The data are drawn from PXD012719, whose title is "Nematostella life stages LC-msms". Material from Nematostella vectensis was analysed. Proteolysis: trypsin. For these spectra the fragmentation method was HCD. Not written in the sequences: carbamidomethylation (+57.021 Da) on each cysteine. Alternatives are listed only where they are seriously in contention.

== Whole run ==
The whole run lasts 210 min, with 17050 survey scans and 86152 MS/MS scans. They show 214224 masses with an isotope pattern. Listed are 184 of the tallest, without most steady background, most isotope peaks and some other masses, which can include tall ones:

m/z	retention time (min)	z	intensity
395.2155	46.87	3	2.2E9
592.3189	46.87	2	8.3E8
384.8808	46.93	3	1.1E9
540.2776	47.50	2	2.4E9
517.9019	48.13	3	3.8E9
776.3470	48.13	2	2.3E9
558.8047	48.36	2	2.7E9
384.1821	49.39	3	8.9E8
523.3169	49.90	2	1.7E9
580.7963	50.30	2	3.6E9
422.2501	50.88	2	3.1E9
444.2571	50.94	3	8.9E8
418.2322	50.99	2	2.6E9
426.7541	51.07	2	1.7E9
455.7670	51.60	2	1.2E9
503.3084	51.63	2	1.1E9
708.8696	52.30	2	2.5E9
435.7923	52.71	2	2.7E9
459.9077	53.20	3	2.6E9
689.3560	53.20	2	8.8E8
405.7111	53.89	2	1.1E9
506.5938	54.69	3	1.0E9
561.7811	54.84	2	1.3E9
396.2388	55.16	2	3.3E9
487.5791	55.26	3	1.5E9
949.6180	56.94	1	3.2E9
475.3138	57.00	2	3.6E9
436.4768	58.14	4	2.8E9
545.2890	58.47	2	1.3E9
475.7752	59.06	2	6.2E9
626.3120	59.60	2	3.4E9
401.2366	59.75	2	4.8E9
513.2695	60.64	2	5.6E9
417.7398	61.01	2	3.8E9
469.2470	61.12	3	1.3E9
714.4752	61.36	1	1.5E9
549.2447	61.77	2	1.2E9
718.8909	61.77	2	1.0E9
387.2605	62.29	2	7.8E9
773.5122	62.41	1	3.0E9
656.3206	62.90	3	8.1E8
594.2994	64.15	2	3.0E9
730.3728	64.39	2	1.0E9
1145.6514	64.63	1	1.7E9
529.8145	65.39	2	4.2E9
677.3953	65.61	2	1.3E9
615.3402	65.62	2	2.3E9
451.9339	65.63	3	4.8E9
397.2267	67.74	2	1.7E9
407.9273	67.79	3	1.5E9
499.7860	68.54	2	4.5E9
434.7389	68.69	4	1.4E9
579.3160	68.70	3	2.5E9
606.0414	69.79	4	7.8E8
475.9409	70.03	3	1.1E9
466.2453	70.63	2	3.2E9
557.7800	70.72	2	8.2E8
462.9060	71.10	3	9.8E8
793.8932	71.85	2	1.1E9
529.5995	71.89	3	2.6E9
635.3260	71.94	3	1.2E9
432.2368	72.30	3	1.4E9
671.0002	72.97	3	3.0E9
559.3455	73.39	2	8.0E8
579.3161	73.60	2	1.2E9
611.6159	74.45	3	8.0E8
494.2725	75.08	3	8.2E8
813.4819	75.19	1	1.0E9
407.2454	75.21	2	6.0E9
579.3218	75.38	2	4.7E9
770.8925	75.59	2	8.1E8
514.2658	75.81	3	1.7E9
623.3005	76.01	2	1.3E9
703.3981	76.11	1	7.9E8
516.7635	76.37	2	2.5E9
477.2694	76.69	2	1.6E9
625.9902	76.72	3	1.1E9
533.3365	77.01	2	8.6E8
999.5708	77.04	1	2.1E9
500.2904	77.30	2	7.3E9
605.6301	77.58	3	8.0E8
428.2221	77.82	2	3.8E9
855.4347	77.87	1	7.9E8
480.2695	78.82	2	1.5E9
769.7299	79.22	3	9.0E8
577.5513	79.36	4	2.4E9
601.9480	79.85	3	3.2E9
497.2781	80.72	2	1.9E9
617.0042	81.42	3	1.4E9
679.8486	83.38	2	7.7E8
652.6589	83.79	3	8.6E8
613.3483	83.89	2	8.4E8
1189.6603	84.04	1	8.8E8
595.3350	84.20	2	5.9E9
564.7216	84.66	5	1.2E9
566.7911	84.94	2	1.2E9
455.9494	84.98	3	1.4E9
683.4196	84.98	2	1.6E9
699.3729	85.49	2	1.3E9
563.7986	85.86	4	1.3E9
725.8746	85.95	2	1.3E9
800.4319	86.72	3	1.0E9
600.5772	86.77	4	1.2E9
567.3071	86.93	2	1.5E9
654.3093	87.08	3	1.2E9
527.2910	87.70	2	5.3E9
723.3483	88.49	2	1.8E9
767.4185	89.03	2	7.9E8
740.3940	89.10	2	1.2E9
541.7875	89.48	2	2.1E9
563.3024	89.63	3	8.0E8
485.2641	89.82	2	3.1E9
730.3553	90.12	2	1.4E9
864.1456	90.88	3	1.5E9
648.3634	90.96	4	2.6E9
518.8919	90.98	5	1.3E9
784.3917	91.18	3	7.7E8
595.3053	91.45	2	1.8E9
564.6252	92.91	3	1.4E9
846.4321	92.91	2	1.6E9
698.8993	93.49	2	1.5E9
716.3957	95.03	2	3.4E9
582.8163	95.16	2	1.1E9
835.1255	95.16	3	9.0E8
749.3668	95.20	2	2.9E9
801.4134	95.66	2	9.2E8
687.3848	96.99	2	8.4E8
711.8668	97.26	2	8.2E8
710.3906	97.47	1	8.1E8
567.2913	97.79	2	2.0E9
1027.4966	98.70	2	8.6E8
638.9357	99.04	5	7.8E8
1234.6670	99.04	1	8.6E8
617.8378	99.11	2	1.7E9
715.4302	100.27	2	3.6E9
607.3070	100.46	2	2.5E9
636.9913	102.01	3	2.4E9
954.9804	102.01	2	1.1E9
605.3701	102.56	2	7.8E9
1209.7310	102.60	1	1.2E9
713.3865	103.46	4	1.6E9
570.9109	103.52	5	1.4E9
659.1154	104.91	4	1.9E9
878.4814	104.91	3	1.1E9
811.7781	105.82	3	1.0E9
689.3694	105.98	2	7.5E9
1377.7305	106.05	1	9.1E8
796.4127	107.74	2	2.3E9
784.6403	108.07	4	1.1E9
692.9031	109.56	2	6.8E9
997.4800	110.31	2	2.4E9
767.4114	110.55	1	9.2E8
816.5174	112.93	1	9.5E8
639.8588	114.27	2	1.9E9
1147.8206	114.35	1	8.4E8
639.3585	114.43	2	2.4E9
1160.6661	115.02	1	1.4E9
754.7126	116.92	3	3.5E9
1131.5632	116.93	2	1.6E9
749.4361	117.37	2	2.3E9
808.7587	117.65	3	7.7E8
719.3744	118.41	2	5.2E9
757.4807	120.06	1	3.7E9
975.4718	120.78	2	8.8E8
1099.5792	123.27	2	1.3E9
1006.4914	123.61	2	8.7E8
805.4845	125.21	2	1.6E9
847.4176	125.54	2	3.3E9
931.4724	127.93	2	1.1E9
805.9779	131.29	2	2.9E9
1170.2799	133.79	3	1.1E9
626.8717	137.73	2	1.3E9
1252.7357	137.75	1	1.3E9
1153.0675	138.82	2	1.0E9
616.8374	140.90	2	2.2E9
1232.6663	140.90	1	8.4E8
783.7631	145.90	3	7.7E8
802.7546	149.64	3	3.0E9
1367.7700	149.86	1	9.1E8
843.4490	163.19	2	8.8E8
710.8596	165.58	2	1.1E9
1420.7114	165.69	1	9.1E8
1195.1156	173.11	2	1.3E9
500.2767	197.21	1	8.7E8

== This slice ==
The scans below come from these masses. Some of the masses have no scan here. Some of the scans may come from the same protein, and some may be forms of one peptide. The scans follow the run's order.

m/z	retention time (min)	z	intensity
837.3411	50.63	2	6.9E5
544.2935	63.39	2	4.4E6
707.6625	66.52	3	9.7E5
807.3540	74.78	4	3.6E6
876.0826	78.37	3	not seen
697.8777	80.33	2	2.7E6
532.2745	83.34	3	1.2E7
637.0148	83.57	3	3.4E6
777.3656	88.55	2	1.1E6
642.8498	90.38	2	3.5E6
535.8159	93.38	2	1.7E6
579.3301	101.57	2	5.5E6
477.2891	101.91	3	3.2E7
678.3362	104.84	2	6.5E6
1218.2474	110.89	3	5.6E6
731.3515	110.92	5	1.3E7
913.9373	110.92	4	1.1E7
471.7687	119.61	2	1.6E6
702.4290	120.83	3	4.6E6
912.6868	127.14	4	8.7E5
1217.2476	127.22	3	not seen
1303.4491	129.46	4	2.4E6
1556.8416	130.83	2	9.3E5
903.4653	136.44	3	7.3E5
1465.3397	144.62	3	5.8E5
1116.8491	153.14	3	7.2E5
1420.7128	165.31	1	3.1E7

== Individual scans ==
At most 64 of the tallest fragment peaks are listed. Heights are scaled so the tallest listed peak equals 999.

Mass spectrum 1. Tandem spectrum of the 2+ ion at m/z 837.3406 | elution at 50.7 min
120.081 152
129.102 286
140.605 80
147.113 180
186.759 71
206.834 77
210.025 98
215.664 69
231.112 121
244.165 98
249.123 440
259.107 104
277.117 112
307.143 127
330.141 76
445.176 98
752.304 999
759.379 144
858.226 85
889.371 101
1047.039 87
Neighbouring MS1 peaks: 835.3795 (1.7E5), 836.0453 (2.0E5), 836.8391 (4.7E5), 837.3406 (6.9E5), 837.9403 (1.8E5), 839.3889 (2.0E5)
Fragment matches: [(147.113, "y1 +K"), (307.143, "y2 +C"), (752.304, "y6"), (889.371, "y7 +H"), (277.117, "b2 +EF"), (129.102, "y1-H2O"), (259.107, "b2-H2O"), (330.141, "b3-H2O"), (249.123, "a2"), (120.081, "immonium F")]
First choice: EFADSAYHPSCTCK as its M+1 isotope
Confidence: probable

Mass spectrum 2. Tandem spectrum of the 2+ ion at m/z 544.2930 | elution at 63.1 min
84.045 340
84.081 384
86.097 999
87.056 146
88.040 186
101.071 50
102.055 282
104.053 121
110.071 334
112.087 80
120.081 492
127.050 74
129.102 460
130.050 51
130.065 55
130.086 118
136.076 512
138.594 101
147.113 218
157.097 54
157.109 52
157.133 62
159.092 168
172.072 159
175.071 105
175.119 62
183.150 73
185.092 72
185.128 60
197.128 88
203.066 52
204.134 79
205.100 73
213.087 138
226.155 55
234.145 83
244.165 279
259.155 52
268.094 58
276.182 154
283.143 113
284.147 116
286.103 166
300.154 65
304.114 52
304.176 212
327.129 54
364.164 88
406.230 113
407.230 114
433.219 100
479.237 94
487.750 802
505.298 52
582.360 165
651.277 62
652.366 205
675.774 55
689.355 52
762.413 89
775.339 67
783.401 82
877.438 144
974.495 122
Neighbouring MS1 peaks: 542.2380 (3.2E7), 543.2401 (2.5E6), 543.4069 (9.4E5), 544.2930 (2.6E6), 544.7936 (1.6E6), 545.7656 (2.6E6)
Fragment matches: [(147.113, "y1 +K"), (244.165, "y2 +P"), (407.230, "y3 +Y"), (762.413, "y6 +NLQ"), (877.438, "y7 +D"), (974.495, "y8 +P"), (487.750, "y8^2+"), (129.102, "y1-H2O"), (130.086, "y1-NH3"), (226.155, "y2-H2O"), (479.237, "y8-NH3^2+"), (183.150, "a2"), (327.129, "internal-PDN"), (84.045, "immonium Q-NH3"), (84.081, "immonium K-NH3"), (86.097, "immonium L/I"), (87.056, "immonium N"), (88.040, "immonium D"), (101.071, "immonium Q"), (136.076, "immonium Y")]
First choice: IPDNLQYPK
Confidence: secure

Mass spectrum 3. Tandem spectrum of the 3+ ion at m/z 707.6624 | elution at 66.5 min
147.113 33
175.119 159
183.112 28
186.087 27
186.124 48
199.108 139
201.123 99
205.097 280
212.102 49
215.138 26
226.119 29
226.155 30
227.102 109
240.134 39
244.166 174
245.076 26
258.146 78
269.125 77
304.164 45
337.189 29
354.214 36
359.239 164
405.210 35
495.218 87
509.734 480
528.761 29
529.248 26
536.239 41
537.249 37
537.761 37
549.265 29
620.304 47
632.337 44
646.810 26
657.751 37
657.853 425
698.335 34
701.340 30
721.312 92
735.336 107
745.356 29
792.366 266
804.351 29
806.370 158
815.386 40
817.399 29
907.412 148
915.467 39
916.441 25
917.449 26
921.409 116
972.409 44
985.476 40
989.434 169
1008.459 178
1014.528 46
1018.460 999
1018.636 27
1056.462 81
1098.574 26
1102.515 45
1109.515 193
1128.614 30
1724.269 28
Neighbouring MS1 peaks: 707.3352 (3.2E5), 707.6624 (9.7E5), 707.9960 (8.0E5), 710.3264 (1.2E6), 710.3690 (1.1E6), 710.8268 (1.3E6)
Fragment matches: none
First choice: not identified

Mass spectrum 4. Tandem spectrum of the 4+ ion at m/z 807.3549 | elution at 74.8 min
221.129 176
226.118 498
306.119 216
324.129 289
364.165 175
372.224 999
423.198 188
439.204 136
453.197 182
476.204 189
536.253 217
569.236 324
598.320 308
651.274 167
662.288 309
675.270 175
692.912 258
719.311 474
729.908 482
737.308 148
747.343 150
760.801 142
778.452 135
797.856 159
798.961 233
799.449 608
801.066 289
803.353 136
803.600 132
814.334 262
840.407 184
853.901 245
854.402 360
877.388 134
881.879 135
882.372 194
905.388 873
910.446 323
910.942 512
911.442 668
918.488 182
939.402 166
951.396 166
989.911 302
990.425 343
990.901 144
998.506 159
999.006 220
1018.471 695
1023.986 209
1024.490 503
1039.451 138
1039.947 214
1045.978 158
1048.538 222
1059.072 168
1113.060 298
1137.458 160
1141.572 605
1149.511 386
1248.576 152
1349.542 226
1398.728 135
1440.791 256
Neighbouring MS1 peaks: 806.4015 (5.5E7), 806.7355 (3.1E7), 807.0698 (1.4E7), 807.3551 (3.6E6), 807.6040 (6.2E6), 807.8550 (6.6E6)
Fragment matches: [(364.165, "y3 +CGK"), (536.253, "y5 +AT"), (651.274, "y6 +D"), (814.334, "y7 +Y"), (951.396, "y8 +H"), (476.204, "y8^2+"), (1137.458, "y10 +GE"), (569.236, "y10^2+"), (1349.542, "y12 +PD"), (675.270, "y12^2+"), (760.801, "y14^2+ +GN"), (881.879, "y16^2+ +NK"), (939.402, "y17^2+ +D"), (989.911, "y18^2+ +T"), (1039.451, "y19^2+ +V"), (662.288, "b5"), (719.311, "b6 +G"), (905.388, "b7 +W"), (453.197, "b7^2+"), (1018.471, "b8 +L"), (1149.511, "b9 +M"), (1248.576, "b10 +V"), (853.901, "b14^2+"), (877.388, "a7"), (306.119, "internal-GEH-H2O"), (324.129, "internal-GEH"), (854.402, "b14^2+ M+1"), (1039.947, "y19^2+ M+1")]
First choice: RFENDGWLMVTDNKGNPDGEHYDATCGK
Confidence: favoured

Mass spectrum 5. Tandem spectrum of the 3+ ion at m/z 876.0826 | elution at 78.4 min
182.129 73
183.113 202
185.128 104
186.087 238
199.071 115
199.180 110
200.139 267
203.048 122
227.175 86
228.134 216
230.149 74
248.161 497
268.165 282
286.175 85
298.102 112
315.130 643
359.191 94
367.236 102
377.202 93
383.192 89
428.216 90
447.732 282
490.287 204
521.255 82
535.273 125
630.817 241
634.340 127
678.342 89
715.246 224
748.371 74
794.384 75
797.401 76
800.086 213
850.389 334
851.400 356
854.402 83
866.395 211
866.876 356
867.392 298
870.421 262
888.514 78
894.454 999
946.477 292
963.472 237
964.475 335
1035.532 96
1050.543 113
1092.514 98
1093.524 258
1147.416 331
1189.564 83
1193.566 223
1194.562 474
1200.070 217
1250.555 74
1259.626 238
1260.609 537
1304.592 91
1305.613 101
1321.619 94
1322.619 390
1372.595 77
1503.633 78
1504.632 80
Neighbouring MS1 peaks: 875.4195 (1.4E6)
Fragment matches: [(535.273, "y5"), (634.340, "y6 +V"), (797.401, "y7 +Y"), (894.454, "y8 +P"), (447.732, "y8^2+"), (1050.543, "y10 +GV"), (228.134, "b2 +QV"), (866.395, "b16^2+"), (1372.595, "b13-NH3"), (200.139, "a2")]
First choice: QVTSEEGQSKADEWGVPYVETSAK as its M+1 isotope
Confidence: probable

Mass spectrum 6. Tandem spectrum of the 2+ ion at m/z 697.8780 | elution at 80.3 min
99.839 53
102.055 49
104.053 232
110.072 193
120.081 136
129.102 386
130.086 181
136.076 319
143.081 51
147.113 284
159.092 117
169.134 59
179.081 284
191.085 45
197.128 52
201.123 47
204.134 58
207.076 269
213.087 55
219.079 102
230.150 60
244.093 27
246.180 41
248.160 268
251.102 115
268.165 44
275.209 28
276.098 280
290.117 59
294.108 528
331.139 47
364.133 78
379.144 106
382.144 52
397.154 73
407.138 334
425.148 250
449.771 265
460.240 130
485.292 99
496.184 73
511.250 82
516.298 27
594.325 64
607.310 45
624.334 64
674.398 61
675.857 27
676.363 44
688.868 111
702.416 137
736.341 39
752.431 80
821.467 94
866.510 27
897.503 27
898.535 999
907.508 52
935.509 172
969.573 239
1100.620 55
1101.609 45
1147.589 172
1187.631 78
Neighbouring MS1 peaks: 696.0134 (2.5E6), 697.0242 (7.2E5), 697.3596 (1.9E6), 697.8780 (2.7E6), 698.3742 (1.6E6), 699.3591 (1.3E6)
Fragment matches: [(147.113, "y1 +K"), (248.160, "y2 +T"), (460.240, "y4 +PD"), (674.398, "b6"), (821.467, "b7 +F"), (935.509, "b8 +N"), (1147.589, "b10 +PD"), (129.102, "y1-H2O"), (130.086, "y1-NH3"), (230.150, "y2-H2O"), (907.508, "a8"), (688.868, "prec-H2O^2+"), (120.081, "immonium F")]
First choice: RVSFALFNPDTK
Confidence: probable

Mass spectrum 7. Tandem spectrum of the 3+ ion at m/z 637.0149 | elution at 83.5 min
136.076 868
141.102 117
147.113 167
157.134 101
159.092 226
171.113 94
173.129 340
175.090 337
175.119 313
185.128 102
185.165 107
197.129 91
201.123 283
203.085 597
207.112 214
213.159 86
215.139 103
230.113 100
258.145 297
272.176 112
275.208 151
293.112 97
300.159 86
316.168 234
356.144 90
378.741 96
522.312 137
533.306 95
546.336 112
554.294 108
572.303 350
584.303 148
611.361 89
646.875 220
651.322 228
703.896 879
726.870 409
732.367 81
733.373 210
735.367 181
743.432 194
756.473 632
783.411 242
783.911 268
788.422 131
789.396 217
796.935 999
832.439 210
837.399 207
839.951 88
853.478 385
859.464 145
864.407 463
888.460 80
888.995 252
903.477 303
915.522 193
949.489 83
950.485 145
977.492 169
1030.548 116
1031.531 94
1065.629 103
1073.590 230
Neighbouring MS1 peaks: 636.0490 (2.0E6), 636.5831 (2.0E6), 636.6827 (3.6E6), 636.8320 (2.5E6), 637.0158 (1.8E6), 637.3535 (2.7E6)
Fragment matches: [(175.119, "y1 +R"), (546.336, "y5"), (756.473, "y7 +PL"), (378.741, "y7^2+"), (533.306, "y10^2+ +PPD"), (611.361, "y11^2+ +R"), (646.875, "y12^2+ +A"), (703.896, "y13^2+ +N"), (796.935, "y14^2+ +W"), (853.478, "y15^2+ +L"), (888.995, "y16^2+ +A"), (203.085, "b2 +MA"), (316.168, "b3 +L"), (788.422, "y14-NH3^2+"), (175.090, "a2"), (159.092, "immonium W")]
First choice: MALWNARPPDPLSVGKR as its M+1 isotope
Confidence: secure

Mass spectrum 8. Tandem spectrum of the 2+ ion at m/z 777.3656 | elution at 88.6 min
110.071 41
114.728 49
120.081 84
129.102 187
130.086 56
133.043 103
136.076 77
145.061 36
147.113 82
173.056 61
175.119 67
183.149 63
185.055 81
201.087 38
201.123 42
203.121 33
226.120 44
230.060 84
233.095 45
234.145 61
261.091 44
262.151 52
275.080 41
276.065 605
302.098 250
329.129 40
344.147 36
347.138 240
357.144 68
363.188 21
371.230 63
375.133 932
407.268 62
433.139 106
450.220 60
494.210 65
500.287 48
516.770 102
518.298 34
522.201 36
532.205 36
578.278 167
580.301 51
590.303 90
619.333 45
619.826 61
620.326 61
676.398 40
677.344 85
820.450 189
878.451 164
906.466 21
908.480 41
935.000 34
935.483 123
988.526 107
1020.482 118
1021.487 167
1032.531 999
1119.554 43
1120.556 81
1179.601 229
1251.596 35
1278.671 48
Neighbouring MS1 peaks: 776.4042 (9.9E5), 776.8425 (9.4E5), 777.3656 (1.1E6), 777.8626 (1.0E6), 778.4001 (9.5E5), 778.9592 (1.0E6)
Fragment matches: [(175.119, "y1 +R"), (262.151, "y2 +S"), (676.398, "y6"), (820.450, "y8 +GS"), (935.483, "y9 +D"), (1032.531, "y10 +P"), (516.770, "y10^2+"), (1179.601, "y11 +F"), (590.303, "y11^2+"), (1278.671, "y12 +V"), (276.065, "b2 +CD"), (375.133, "b3 +V"), (522.201, "b4 +F"), (133.043, "a1"), (347.138, "a3"), (494.210, "a4"), (145.061, "internal-GS"), (173.056, "internal-DG"), (201.123, "internal-IS"), (120.081, "immonium F")]
First choice: CDVFPDGSSTLISR
Confidence: secure

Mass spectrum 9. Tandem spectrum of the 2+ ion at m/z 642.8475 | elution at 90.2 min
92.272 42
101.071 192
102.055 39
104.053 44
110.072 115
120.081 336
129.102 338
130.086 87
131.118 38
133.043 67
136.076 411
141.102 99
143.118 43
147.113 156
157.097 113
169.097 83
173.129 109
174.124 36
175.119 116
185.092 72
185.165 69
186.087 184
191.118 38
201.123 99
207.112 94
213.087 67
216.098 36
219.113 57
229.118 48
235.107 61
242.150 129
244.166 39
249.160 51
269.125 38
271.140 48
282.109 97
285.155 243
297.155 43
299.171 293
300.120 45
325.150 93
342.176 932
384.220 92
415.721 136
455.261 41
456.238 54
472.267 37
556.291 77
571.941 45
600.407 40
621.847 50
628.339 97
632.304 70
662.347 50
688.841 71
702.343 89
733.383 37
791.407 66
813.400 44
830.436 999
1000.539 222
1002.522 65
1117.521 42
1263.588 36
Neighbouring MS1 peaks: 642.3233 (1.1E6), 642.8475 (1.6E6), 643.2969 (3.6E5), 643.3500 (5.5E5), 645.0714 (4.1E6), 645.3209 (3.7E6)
Fragment matches: [(147.113, "y1 +K"), (662.347, "y5"), (733.383, "y6 +A"), (830.436, "y7 +P"), (415.721, "y7^2+"), (472.267, "y8^2+ +L"), (1000.539, "y9 +G"), (157.097, "b1 +[Carbamyl]-L"), (285.155, "b2 +Q"), (342.176, "b3 +G"), (455.261, "b4 +L"), (130.086, "y1-NH3"), (556.291, "y10-NH3^2+"), (325.150, "b3-NH3"), (129.102, "a1"), (141.102, "internal-PA-CO"), (169.097, "internal-PA"), (186.087, "internal-QG"), (299.171, "internal-QGL"), (456.238, "internal-PAMR"), (101.071, "immonium Q"), (104.053, "immonium M")]
First choice: [Carbamyl]-LQGLPAMRPMK
Confidence: probable

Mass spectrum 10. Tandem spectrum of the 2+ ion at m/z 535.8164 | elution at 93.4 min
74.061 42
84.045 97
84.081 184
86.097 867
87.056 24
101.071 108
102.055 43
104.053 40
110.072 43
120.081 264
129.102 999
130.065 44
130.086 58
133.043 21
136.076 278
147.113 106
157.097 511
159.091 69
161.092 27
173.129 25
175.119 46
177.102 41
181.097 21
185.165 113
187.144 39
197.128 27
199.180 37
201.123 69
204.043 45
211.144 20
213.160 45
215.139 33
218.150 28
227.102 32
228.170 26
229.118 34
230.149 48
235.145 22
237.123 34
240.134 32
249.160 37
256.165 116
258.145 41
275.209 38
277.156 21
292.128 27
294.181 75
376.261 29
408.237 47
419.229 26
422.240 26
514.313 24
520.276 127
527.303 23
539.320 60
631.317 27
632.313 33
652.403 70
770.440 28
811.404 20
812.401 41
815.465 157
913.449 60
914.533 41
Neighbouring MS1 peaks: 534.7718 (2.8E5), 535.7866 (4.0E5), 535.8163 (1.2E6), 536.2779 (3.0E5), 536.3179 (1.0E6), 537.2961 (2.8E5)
Fragment matches: [(147.113, "y1 +K"), (275.209, "y2 +K"), (539.320, "y4 +YT"), (652.403, "y5 +L"), (815.465, "y6 +Y"), (408.237, "y6^2+"), (914.533, "y7 +V"), (157.097, "b1 +[Carbamyl]-L"), (256.165, "b2 +V"), (419.229, "b3 +Y"), (130.086, "y1-NH3"), (129.102, "a1"), (228.170, "a2"), (527.303, "prec-NH3^2+"), (230.149, "internal-TK"), (249.160, "internal-YL-CO"), (277.156, "internal-YL"), (74.061, "immonium T"), (84.081, "immonium K-NH3"), (86.097, "immonium L/I"), (136.076, "immonium Y")]
First choice: [Carbamyl]-LVYLYTKK
Confidence: probable

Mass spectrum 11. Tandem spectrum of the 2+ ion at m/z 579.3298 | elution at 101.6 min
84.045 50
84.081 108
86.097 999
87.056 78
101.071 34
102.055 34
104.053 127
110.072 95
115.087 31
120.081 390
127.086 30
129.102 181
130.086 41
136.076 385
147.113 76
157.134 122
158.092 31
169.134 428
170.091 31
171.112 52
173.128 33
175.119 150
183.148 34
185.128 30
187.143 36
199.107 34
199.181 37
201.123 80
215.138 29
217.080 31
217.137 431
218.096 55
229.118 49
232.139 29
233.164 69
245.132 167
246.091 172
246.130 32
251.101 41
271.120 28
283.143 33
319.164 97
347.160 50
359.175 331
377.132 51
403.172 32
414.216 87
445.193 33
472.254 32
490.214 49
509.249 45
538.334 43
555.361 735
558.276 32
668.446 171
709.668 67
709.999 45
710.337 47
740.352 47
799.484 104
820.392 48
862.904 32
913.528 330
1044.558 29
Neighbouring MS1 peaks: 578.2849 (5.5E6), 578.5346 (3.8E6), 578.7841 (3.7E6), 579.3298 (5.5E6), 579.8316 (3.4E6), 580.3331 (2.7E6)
Fragment matches: [(175.119, "y1 +R"), (555.361, "y5"), (668.446, "y6 +I"), (799.484, "y7 +M"), (913.528, "y8 +N"), (245.132, "b2 +LM"), (359.175, "b3 +N"), (490.214, "b4 +M"), (158.092, "y1-NH3"), (538.334, "y5-NH3"), (217.137, "a2"), (171.112, "internal-IG"), (218.096, "internal-MN-CO"), (246.091, "internal-MN"), (377.132, "internal-MNM"), (86.097, "immonium L/I"), (87.056, "immonium N"), (104.053, "immonium M")]
First choice: LMNMIPIGIR
Confidence: secure

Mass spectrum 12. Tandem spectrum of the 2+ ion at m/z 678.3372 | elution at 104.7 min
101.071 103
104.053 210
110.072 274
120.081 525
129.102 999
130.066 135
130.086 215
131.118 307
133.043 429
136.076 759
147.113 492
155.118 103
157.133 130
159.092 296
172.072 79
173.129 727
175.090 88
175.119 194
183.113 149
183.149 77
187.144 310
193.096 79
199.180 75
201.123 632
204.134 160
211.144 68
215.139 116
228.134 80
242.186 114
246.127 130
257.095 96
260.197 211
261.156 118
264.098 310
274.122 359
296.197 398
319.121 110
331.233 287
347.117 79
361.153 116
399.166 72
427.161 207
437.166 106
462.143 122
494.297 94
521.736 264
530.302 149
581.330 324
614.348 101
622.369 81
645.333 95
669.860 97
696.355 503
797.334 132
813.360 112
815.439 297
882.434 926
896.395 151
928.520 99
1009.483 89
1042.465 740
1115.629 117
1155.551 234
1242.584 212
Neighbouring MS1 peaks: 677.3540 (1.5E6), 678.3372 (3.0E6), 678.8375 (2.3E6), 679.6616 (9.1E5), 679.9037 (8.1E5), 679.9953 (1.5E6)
Fragment matches: [(147.113, "y1 +K"), (260.197, "y2 +L"), (331.233, "y3 +A"), (494.297, "y4 +Y"), (581.330, "y5 +S"), (696.355, "y6 +D"), (882.434, "y7 +W"), (1042.465, "y8 +C"), (521.736, "y8^2+"), (1155.551, "y9 +L"), (1242.584, "y10 +S"), (201.123, "b2 +LS"), (129.102, "y1-H2O"), (130.086, "y1-NH3"), (242.186, "y2-H2O"), (183.113, "b2-H2O"), (296.197, "b3-H2O"), (173.129, "a2"), (246.127, "internal-LC-CO"), (274.122, "internal-LC"), (319.121, "internal-CW-CO"), (347.117, "internal-CW"), (361.153, "internal-SLC"), (437.166, "internal-DSYA"), (462.143, "internal-CWD"), (133.043, "immonium C(cam)"), (136.076, "immonium Y"), (159.092, "immonium W")]
First choice: LSLCWDSYALK
Confidence: secure

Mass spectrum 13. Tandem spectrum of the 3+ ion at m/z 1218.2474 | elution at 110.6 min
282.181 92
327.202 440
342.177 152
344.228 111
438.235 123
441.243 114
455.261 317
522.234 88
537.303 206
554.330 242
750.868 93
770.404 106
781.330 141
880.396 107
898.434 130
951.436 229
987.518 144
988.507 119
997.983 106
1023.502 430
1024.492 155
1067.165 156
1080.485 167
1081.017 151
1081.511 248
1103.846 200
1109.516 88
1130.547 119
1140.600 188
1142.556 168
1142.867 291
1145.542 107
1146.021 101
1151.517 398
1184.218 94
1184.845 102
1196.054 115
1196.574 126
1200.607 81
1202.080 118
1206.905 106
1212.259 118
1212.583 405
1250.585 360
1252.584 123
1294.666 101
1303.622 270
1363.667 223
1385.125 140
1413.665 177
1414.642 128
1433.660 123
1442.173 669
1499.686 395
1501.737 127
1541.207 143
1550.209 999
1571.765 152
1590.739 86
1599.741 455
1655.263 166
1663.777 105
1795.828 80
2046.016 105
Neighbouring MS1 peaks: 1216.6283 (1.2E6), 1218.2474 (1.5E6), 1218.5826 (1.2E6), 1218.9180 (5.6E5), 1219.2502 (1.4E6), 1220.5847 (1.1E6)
Fragment matches: [(522.234, "y4"), (781.330, "y6 +CV"), (880.396, "y7 +V"), (951.436, "y8 +A"), (1080.485, "y9 +E"), (1151.517, "y10 +A"), (1250.585, "y11 +V"), (1363.667, "y12 +L"), (750.868, "y13^2+ +H"), (1571.765, "y14 +A"), (898.434, "y16^2+ +SH"), (2046.016, "y18 +HL"), (1023.502, "y18^2+"), (1081.017, "y19^2+ +D"), (1130.547, "y20^2+ +V"), (1303.622, "y23^2+ +SQM"), (1413.665, "y25^2+ +GY"), (1442.173, "y26^2+ +G"), (1499.686, "y27^2+ +D"), (1550.209, "y28^2+ +T"), (1599.741, "y29^2+ +V"), (1663.777, "y30^2+ +Q"), (1109.516, "y30^3+"), (327.202, "b3 +LNV"), (455.261, "b4 +Q"), (554.330, "b5 +V"), (770.404, "b7 +TD"), (1145.542, "b21^2+"), (1202.080, "b22^2+ +L"), (1433.660, "y26-NH3^2+"), (1541.207, "y28-H2O^2+"), (1655.263, "y30-NH3^2+"), (438.235, "b4-NH3"), (537.303, "b5-NH3"), (1212.259, "prec-H2O^3+"), (1212.583, "prec-NH3^3+"), (342.177, "internal-NVQ"), (441.243, "internal-NVQV"), (1081.511, "y19^2+ M+1")]
First choice: LNVQVTDGGYSQMVDHLSHAHLVAEAVCVSMER
Confidence: secure

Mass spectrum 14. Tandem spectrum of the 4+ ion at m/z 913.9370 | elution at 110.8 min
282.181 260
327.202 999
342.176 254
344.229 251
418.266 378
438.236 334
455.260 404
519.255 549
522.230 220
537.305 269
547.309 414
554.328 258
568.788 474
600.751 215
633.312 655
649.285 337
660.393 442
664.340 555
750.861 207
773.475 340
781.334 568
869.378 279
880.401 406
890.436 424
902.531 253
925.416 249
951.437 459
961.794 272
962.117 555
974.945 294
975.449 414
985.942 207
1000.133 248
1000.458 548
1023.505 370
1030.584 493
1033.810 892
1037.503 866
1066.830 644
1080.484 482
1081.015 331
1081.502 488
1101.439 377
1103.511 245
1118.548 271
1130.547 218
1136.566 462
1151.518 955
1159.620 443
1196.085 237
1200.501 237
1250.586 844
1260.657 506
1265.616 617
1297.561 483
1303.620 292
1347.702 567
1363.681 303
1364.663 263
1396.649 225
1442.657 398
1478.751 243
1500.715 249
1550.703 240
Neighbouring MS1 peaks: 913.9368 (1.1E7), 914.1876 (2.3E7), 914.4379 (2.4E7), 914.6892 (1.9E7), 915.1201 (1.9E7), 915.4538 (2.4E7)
The same neutral mass as scan 13, in a different charge state and at about the same time. Recurring here: scan 13's y10, y11, y12, y13^2+, y18^2+, y19^2+, y20^2+ and y23^2+.
Fragment matches: [(522.230, "y4"), (781.334, "y6 +CV"), (880.401, "y7 +V"), (951.437, "y8 +A"), (1080.484, "y9 +E"), (1151.518, "y10 +A"), (1250.586, "y11 +V"), (1363.681, "y12 +L"), (1500.715, "y13 +H"), (750.861, "y13^2+"), (1023.505, "y18^2+"), (1081.015, "y19^2+ +D"), (1130.547, "y20^2+ +V"), (1196.085, "y21^2+ +M"), (1303.620, "y23^2+ +SQ"), (961.794, "y26^3+ +GGY"), (1000.133, "y27^3+ +D"), (1033.810, "y28^3+ +T"), (1066.830, "y29^3+ +V"), (327.202, "b3 +LNV"), (455.260, "b4 +Q"), (554.328, "b5 +V"), (438.236, "b4-NH3"), (537.305, "b5-NH3"), (342.176, "internal-NVQ")]
First choice: LNVQVTDGGYSQMVDHLSHAHLVAEAVCVSMER
Confidence: secure

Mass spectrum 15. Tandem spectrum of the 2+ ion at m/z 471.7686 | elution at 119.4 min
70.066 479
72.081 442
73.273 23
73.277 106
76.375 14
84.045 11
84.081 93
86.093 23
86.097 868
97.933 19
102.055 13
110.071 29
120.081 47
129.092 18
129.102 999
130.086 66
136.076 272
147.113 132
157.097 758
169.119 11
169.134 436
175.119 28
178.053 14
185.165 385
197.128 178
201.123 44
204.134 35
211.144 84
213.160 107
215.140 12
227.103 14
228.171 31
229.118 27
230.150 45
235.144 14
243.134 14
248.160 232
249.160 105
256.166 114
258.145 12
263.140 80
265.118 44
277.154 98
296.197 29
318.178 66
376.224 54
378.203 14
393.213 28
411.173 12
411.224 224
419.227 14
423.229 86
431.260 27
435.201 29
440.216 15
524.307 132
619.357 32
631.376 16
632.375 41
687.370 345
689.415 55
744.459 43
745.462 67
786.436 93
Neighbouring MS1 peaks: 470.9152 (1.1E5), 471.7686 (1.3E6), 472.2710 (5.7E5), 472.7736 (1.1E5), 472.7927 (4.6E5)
Against scan 10, the neutral mass is about 128.10 Da lighter. The peaks in common include that scan's b1, b2, b3 and y1. Shifted by that mass: scan 10's y4 to 411.224 (y3 here), y5 to 524.307 (y4 here), y6 to 687.370 (y5 here), y7 to 786.436 (y6 here).
Fragment matches: [(147.113, "y1 +K"), (248.160, "y2 +T"), (411.224, "y3 +Y"), (524.307, "y4 +L"), (687.370, "y5 +Y"), (786.436, "y6 +V"), (157.097, "b1 +[Carbamyl]-L"), (256.166, "b2 +V"), (419.227, "b3 +Y"), (130.086, "y1-NH3"), (230.150, "y2-H2O"), (393.213, "y3-H2O"), (129.102, "a1"), (228.171, "a2"), (235.144, "internal-VY-CO"), (249.160, "internal-YL-CO"), (263.140, "internal-VY"), (265.118, "internal-YT"), (277.154, "internal-YL"), (376.224, "internal-VYL"), (378.203, "internal-LYT"), (440.216, "internal-YLY"), (72.081, "immonium V"), (84.081, "immonium K-NH3"), (86.097, "immonium L/I"), (136.076, "immonium Y")]
First choice: [Carbamyl]-LVYLYTK
Confidence: probable

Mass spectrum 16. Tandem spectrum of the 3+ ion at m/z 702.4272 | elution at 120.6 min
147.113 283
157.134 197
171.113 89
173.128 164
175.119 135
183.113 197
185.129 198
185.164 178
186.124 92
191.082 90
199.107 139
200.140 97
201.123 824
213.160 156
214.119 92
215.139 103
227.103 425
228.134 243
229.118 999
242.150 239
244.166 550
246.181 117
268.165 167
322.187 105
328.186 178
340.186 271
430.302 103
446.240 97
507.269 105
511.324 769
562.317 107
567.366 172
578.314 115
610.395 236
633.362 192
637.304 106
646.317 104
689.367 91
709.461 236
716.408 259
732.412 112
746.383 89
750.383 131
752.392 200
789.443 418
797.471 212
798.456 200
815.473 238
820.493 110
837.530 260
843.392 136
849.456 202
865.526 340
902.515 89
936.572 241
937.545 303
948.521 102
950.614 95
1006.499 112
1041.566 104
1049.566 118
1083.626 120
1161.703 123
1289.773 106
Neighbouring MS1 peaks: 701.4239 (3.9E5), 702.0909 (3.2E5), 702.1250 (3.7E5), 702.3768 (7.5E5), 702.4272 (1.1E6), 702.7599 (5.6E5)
Fragment matches: [(147.113, "y1 +K"), (244.166, "y2 +P"), (511.324, "y5 +PGL"), (610.395, "y6 +V"), (709.461, "y7 +V"), (837.530, "y8 +Q"), (950.614, "y9 +I"), (1289.773, "y12 +PEI"), (716.408, "b7"), (815.473, "b8 +V"), (1041.566, "b10 +PE"), (797.471, "b15^2+"), (820.493, "y8-NH3"), (798.456, "b8-NH3"), (242.150, "internal-IGA"), (268.165, "internal-AVP"), (340.186, "internal-PEI")]
First choice: QKIGAFAVPEIIQVVPGLPK as its M+1 isotope
Confidence: secure

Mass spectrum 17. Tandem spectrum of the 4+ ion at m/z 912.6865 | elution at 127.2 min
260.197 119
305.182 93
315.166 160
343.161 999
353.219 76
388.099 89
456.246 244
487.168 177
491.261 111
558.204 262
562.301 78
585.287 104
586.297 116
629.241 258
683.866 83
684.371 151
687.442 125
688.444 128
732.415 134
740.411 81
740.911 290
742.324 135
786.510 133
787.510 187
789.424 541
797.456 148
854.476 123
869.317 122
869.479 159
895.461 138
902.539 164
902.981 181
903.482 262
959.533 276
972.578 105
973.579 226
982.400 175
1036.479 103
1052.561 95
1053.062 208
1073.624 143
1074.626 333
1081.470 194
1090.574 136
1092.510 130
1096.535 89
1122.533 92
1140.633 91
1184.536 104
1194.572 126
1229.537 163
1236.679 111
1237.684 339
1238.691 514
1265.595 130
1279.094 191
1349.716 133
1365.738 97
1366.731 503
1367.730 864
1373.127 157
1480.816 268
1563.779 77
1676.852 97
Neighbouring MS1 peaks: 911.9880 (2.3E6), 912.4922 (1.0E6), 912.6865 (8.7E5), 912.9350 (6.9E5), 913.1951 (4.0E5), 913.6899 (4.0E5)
Fragment matches: [(305.182, "y3 +ASK"), (491.261, "y4 +W"), (562.301, "y5 +A"), (732.415, "y7 +GL"), (789.424, "y8 +G"), (959.533, "y10 +GI"), (1090.574, "y11 +M"), (1092.510, "b19^2+"), (1229.537, "b22^2+ +GGC"), (1279.094, "b23^2+ +V"), (1373.127, "b25^2+ +MG"), (353.219, "b4-H2O")]
First choice: AIVSVYSSDDRYADDIHYIGGCVMGIGGLAWASK as its M+1 isotope
Confidence: probable

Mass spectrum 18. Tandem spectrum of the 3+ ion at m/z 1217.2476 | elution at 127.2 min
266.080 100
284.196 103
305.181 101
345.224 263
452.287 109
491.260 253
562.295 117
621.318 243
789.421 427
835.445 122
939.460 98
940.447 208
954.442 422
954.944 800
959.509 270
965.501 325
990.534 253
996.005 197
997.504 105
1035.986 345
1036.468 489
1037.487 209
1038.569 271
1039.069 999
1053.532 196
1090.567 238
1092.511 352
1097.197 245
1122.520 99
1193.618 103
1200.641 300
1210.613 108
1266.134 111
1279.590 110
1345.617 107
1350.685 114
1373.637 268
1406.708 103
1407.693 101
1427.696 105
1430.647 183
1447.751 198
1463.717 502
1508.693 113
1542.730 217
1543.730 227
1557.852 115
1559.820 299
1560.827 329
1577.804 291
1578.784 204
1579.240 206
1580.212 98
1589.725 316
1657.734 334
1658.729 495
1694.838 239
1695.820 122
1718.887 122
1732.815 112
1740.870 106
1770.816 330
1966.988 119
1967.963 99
Fragment matches: [(305.181, "y3 +ASK"), (491.260, "y4 +W"), (562.295, "y5 +A"), (789.421, "y8 +GGL"), (1090.567, "y11 +MGI"), (1406.708, "y14 +GCV"), (1463.717, "y15 +G"), (284.196, "b3 +AIV"), (1037.487, "b10"), (1427.696, "b13 +RYA"), (1542.730, "b14 +D"), (1657.734, "b15 +D"), (1770.816, "b16 +I"), (954.442, "b17^2+ +H"), (1035.986, "b18^2+ +Y"), (1092.511, "b19^2+ +I"), (1580.212, "y29-H2O^2+"), (452.287, "b5-H2O"), (954.944, "b17^2+ M+1"), (1543.730, "b14 M+1"), (1658.729, "b15 M+1")]
First choice: AIVSVYSSDDRYADDIHYIGGCVMGIGGLAWASK as its M+3 isotope
Confidence: probable

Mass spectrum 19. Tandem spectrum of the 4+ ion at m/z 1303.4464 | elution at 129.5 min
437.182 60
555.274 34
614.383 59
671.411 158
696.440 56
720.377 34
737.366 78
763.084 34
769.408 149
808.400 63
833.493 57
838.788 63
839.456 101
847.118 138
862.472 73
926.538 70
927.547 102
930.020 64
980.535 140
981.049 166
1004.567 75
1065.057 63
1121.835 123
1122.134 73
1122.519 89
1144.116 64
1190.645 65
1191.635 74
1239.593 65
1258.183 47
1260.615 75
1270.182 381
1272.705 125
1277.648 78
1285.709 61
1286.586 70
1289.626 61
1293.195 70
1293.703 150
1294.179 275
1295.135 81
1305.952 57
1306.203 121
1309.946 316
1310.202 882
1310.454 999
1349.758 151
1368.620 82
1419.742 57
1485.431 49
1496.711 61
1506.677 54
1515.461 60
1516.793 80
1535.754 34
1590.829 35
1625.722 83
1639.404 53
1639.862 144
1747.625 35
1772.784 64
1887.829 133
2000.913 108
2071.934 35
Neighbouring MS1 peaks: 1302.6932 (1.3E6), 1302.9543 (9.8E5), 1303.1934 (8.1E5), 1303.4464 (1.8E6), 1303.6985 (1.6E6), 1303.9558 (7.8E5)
Fragment matches: none
First choice: no confident match

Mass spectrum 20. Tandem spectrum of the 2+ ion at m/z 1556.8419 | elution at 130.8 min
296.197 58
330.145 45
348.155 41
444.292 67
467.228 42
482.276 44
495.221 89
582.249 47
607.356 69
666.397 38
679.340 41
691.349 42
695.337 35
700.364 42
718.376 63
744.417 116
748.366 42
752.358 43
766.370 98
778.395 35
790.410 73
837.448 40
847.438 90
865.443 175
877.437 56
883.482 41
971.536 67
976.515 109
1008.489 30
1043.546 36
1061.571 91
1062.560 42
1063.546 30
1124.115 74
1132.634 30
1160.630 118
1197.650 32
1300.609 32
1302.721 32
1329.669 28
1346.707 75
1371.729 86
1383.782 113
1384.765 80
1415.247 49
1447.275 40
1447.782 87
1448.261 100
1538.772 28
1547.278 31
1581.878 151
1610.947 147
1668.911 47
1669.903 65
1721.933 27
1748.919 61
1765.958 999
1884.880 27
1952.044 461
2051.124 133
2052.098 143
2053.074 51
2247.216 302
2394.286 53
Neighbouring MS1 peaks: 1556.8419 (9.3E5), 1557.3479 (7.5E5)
Fragment matches: [(444.292, "y4"), (607.356, "y5 +Y"), (744.417, "y6 +H"), (971.536, "y8 +NI"), (1383.782, "y12"), (1581.878, "y14 +PT"), (1668.911, "y15 +S"), (1765.958, "y16 +P"), (883.482, "y16^2+"), (1952.044, "y17 +W"), (976.515, "y17^2+"), (2051.124, "y18 +V"), (2247.216, "y20 +PV"), (1124.115, "y20^2+"), (2394.286, "y21 +F"), (1197.650, "y21^2+"), (718.376, "b7"), (865.443, "b8 +F"), (1061.571, "b10 +PV"), (1160.630, "b11 +V"), (1346.707, "b12 +W"), (1748.919, "y16-NH3"), (700.364, "b7-H2O"), (847.438, "b8-H2O"), (1043.546, "b10-H2O"), (837.448, "a8"), (1132.634, "a11"), (296.197, "internal-PVV"), (330.145, "internal-PSY-H2O"), (348.155, "internal-PSY"), (482.276, "internal-PVVW"), (495.221, "internal-PSYF"), (1669.903, "y15 M+1")]
First choice: LAVSPSYFPVVWPSPTPTTLNIHYGVLR as its M+1 isotope
Confidence: probable

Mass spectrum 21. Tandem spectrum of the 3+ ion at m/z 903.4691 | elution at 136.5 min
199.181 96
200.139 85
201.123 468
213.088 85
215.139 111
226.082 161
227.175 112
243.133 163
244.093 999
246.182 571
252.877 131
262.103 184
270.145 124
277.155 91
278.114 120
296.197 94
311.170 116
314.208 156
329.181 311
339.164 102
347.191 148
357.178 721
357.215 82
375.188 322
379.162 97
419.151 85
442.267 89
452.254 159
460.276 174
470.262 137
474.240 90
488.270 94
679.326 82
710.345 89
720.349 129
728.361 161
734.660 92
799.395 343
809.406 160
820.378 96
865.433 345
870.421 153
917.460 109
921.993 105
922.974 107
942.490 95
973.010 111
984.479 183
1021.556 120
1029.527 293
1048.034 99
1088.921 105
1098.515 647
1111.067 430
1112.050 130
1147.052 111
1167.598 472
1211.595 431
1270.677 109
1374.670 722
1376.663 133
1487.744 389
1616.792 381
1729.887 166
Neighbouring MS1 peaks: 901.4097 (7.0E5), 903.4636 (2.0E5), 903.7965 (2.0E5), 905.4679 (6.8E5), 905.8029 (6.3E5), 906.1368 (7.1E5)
Fragment matches: [(246.182, "y2 +VK"), (728.361, "y6"), (799.395, "y7 +A"), (870.421, "y8 +A"), (984.479, "y9 +N"), (1098.515, "y10 +N"), (1211.595, "y11 +L"), (1374.670, "y12 +Y"), (1487.744, "y13 +L"), (1616.792, "y14 +E"), (1729.887, "y15 +L"), (865.433, "y15^2+"), (921.993, "y16^2+ +L"), (1029.527, "y18^2+ +NT"), (1111.067, "y19^2+ +Y"), (1167.598, "y20^2+ +L"), (262.103, "b3 +SSS"), (375.188, "b4 +L"), (488.270, "b5 +L"), (710.345, "y6-H2O"), (679.326, "y12-NH3^2+"), (244.093, "b3-H2O"), (357.178, "b4-H2O"), (470.262, "b5-H2O"), (347.191, "a4"), (460.276, "a5"), (199.181, "internal-LL-CO"), (201.123, "internal-SL"), (215.139, "internal-TL"), (227.175, "internal-LL"), (243.133, "internal-LE"), (277.155, "internal-LY"), (278.114, "internal-YN"), (296.197, "internal-SLL-H2O"), (311.170, "internal-NTL-H2O"), (314.208, "internal-SLL"), (329.181, "internal-NTL"), (379.162, "internal-YNT"), (442.267, "internal-NTLL")]
First choice: SSSLLYNTLLELYLNNAAHETDVK
Confidence: probable

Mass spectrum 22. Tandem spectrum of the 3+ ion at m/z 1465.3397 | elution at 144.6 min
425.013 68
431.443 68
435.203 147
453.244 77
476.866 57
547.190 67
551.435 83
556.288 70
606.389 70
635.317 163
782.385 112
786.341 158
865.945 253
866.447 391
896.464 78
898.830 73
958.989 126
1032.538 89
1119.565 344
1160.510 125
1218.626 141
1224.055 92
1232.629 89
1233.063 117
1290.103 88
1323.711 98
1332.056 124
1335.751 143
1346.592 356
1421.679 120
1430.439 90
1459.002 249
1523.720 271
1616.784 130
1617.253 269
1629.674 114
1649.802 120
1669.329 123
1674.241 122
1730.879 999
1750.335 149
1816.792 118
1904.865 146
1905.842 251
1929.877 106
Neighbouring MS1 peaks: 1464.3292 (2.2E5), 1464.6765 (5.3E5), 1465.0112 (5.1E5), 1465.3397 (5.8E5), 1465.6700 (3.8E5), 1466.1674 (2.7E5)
Fragment matches: [(435.203, "y3 +CQK"), (635.317, "y5 +SL"), (782.385, "y6 +F"), (1032.538, "y8 +HL"), (1119.565, "y9 +S"), (1218.626, "y10 +V"), (1730.879, "y15"), (865.945, "y15^2+"), (958.989, "y16^2+ +W"), (1523.720, "y25^2+"), (1674.241, "y27^2+ +DW"), (1904.865, "y31^2+"), (786.341, "b7"), (1160.510, "b10 +MKD"), (1346.592, "b11 +W"), (1629.674, "b14 +PGE"), (1616.784, "y14-NH3"), (1224.055, "y20-NH3^2+"), (1459.002, "prec-NH3^3+"), (453.244, "internal-PQNL"), (866.447, "y15^2+ M+1")]
First choice: MPQNLSDMKDWPGEWICEEQ[Deamidated]WPSTNIVSHLFSLCQK as its M+2 isotope
Confidence: favoured
Not ruled out: MPQNLSDMKDWPGEWICEEQWPSTNIVSHLFSLCQK as its M+3 isotope - outside chance
Either deamidation, or the instrument picked a heavier isotope.

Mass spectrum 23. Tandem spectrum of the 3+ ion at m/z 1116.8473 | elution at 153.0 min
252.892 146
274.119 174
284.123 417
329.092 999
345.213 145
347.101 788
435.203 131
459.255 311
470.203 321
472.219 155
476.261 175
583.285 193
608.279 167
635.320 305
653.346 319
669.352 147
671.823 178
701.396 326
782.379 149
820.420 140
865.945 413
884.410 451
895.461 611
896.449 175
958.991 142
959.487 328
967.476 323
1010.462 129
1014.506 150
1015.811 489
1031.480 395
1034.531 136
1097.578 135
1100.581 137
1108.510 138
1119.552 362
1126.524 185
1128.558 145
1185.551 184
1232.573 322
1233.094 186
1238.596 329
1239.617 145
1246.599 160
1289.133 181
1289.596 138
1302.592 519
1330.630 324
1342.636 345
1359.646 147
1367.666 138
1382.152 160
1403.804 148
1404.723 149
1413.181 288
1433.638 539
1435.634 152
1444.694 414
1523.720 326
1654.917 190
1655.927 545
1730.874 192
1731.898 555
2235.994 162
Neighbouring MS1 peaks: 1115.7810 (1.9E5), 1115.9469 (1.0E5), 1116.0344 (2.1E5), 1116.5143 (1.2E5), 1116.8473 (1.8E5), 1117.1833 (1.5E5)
Fragment matches: [(435.203, "y3 +CQK"), (635.320, "y5 +SL"), (782.379, "y6 +F"), (895.461, "y7 +L"), (1119.552, "y9 +SH"), (1730.874, "y15"), (865.945, "y15^2+"), (958.991, "y16^2+ +W"), (1232.573, "y20^2+"), (1289.133, "y21^2+ +I"), (1382.152, "y22^2+ +W"), (1523.720, "y25^2+ +PGE"), (884.410, "b7"), (1014.506, "y8-H2O"), (274.119, "a2"), (284.123, "internal-PGE"), (470.203, "internal-WPGE"), (472.219, "internal-WPST"), (583.285, "internal-PGEWI"), (959.487, "y16^2+ M+1")]
First choice: DWPGEWICEEQ[Deamidated]WPSTNIVSHLFSLCQK as its M+1 isotope
Confidence: favoured
Not ruled out: DWPGEWICEEQWPSTNIVSHLFSLCQK as its M+2 isotope - outside chance
Either deamidation, or the instrument picked a heavier isotope.
Probably mixed in: EGCLPGTFIHPSYVQDIMGDVFGM[Oxidation]GFGPFR (3+, m/z 1116.52): b3 347.101, y4 476.261, y9 1031.480, y12 1302.592, y13 1433.638

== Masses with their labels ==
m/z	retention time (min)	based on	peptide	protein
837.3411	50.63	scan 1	EFADSAYHPSCTCK as its M+1 isotope	Glucose-methanol-choline oxidoreductase N-terminal domain-containing protein (A7SBJ6)
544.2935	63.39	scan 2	IPDNLQYPK	Xaa-Pro dipeptidyl-peptidase C-terminal domain-containing protein (A7SXL0)
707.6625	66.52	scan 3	unassigned	-
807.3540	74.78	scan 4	RFENDGWLMVTDNKGNPDGEHYDATCGK (uncertain)	-
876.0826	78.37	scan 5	QVTSEEGQSKADEWGVPYVETSAK as its M+1 isotope	small monomeric GTPase (A7RRV2)
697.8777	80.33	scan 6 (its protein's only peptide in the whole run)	RVSFALFNPDTK	dynamin GTPase (A7RZ55) (rests on one peptide)
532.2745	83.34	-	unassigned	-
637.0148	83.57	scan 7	MALWNARPPDPLSVGKR as its M+1 isotope	Xaa-Pro dipeptidyl-peptidase C-terminal domain-containing protein (A7SXL0)
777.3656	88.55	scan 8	CDVFPDGSSTLISR	Xaa-Pro dipeptidyl-peptidase C-terminal domain-containing protein (A7SXL0)
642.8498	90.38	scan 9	[Carbamyl]-LQGLPAMRPMK	Large ribosomal subunit protein eL34 (A7SCX9)
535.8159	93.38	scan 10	[Carbamyl]-LVYLYTKK	Large ribosomal subunit protein eL34 (A7SCX9)
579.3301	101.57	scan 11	LMNMIPIGIR	Glucose-methanol-choline oxidoreductase N-terminal domain-containing protein (A7SBJ6)
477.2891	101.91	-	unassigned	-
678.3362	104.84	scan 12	LSLCWDSYALK	Xaa-Pro dipeptidyl-peptidase C-terminal domain-containing protein (A7SXL0)
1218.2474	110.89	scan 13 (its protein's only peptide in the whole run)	LNVQVTDGGYSQMVDHLSHAHLVAEAVCVSMER	Lipoxygenase domain-containing protein (A7T2W7) (rests on one peptide)
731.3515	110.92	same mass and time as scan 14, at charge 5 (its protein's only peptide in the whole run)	LNVQVTDGGYSQMVDHLSHAHLVAEAVCVSMER	Lipoxygenase domain-containing protein (A7T2W7) (rests on one peptide)
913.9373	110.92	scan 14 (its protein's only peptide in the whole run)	LNVQVTDGGYSQMVDHLSHAHLVAEAVCVSMER	Lipoxygenase domain-containing protein (A7T2W7) (rests on one peptide)
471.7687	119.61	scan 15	[Carbamyl]-LVYLYTK	Large ribosomal subunit protein eL34 (A7SCX9)
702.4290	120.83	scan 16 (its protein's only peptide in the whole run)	QKIGAFAVPEIIQVVPGLPK as its M+1 isotope	Acetyl-coenzyme A synthetase (A7SAZ3) (rests on one peptide)
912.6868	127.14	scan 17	AIVSVYSSDDRYADDIHYIGGCVMGIGGLAWASK as its M+1 isotope	Xaa-Pro dipeptidyl-peptidase C-terminal domain-containing protein (A7SXL0)
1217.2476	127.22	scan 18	AIVSVYSSDDRYADDIHYIGGCVMGIGGLAWASK as its M+3 isotope	Xaa-Pro dipeptidyl-peptidase C-terminal domain-containing protein (A7SXL0)
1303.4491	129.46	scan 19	unassigned	-
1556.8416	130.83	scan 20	LAVSPSYFPVVWPSPTPTTLNIHYGVLR as its M+1 isotope	Xaa-Pro dipeptidyl-peptidase C-terminal domain-containing protein (A7SXL0)
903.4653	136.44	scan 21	SSSLLYNTLLELYLNNAAHETDVK	RING-type domain-containing protein (A7S847)
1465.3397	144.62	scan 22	MPQNLSDMKDWPGEWICEEQ[Deamidated]WPSTNIVSHLFSLCQK as its M+2 isotope (uncertain)	Xaa-Pro dipeptidyl-peptidase C-terminal domain-containing protein (A7SXL0)
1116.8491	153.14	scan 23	DWPGEWICEEQ[Deamidated]WPSTNIVSHLFSLCQK as its M+1 isotope (uncertain)	Xaa-Pro dipeptidyl-peptidase C-terminal domain-containing protein (A7SXL0)
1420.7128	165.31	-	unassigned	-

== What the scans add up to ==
- Scans 1 and 11: 2 peptides of Glucose-methanol-choline oxidoreductase N-terminal domain-containing protein (NEMVEDRAFT_v1g112198, A7SBJ6). These scans cover residues 124-133 and 270-283 of its 359 residues.
- Scans 2, 7, 8, 12, 17, 18, 20, 22 and 23: 8 peptides of Xaa-Pro dipeptidyl-peptidase C-terminal domain-containing protein (NEMVEDRAFT_v1g136834, A7SXL0). These scans cover residues 56-64, 141-191, 320-355, 409-419, 448-461 and 507-534 of its 536 residues.
- Scans 9, 10 and 15: 3 peptides of Large ribosomal subunit protein eL34 (NEMVEDRAFT_v1g237122, A7SCX9). These scans cover residues 30-37 and 51-61 of its 114 residues.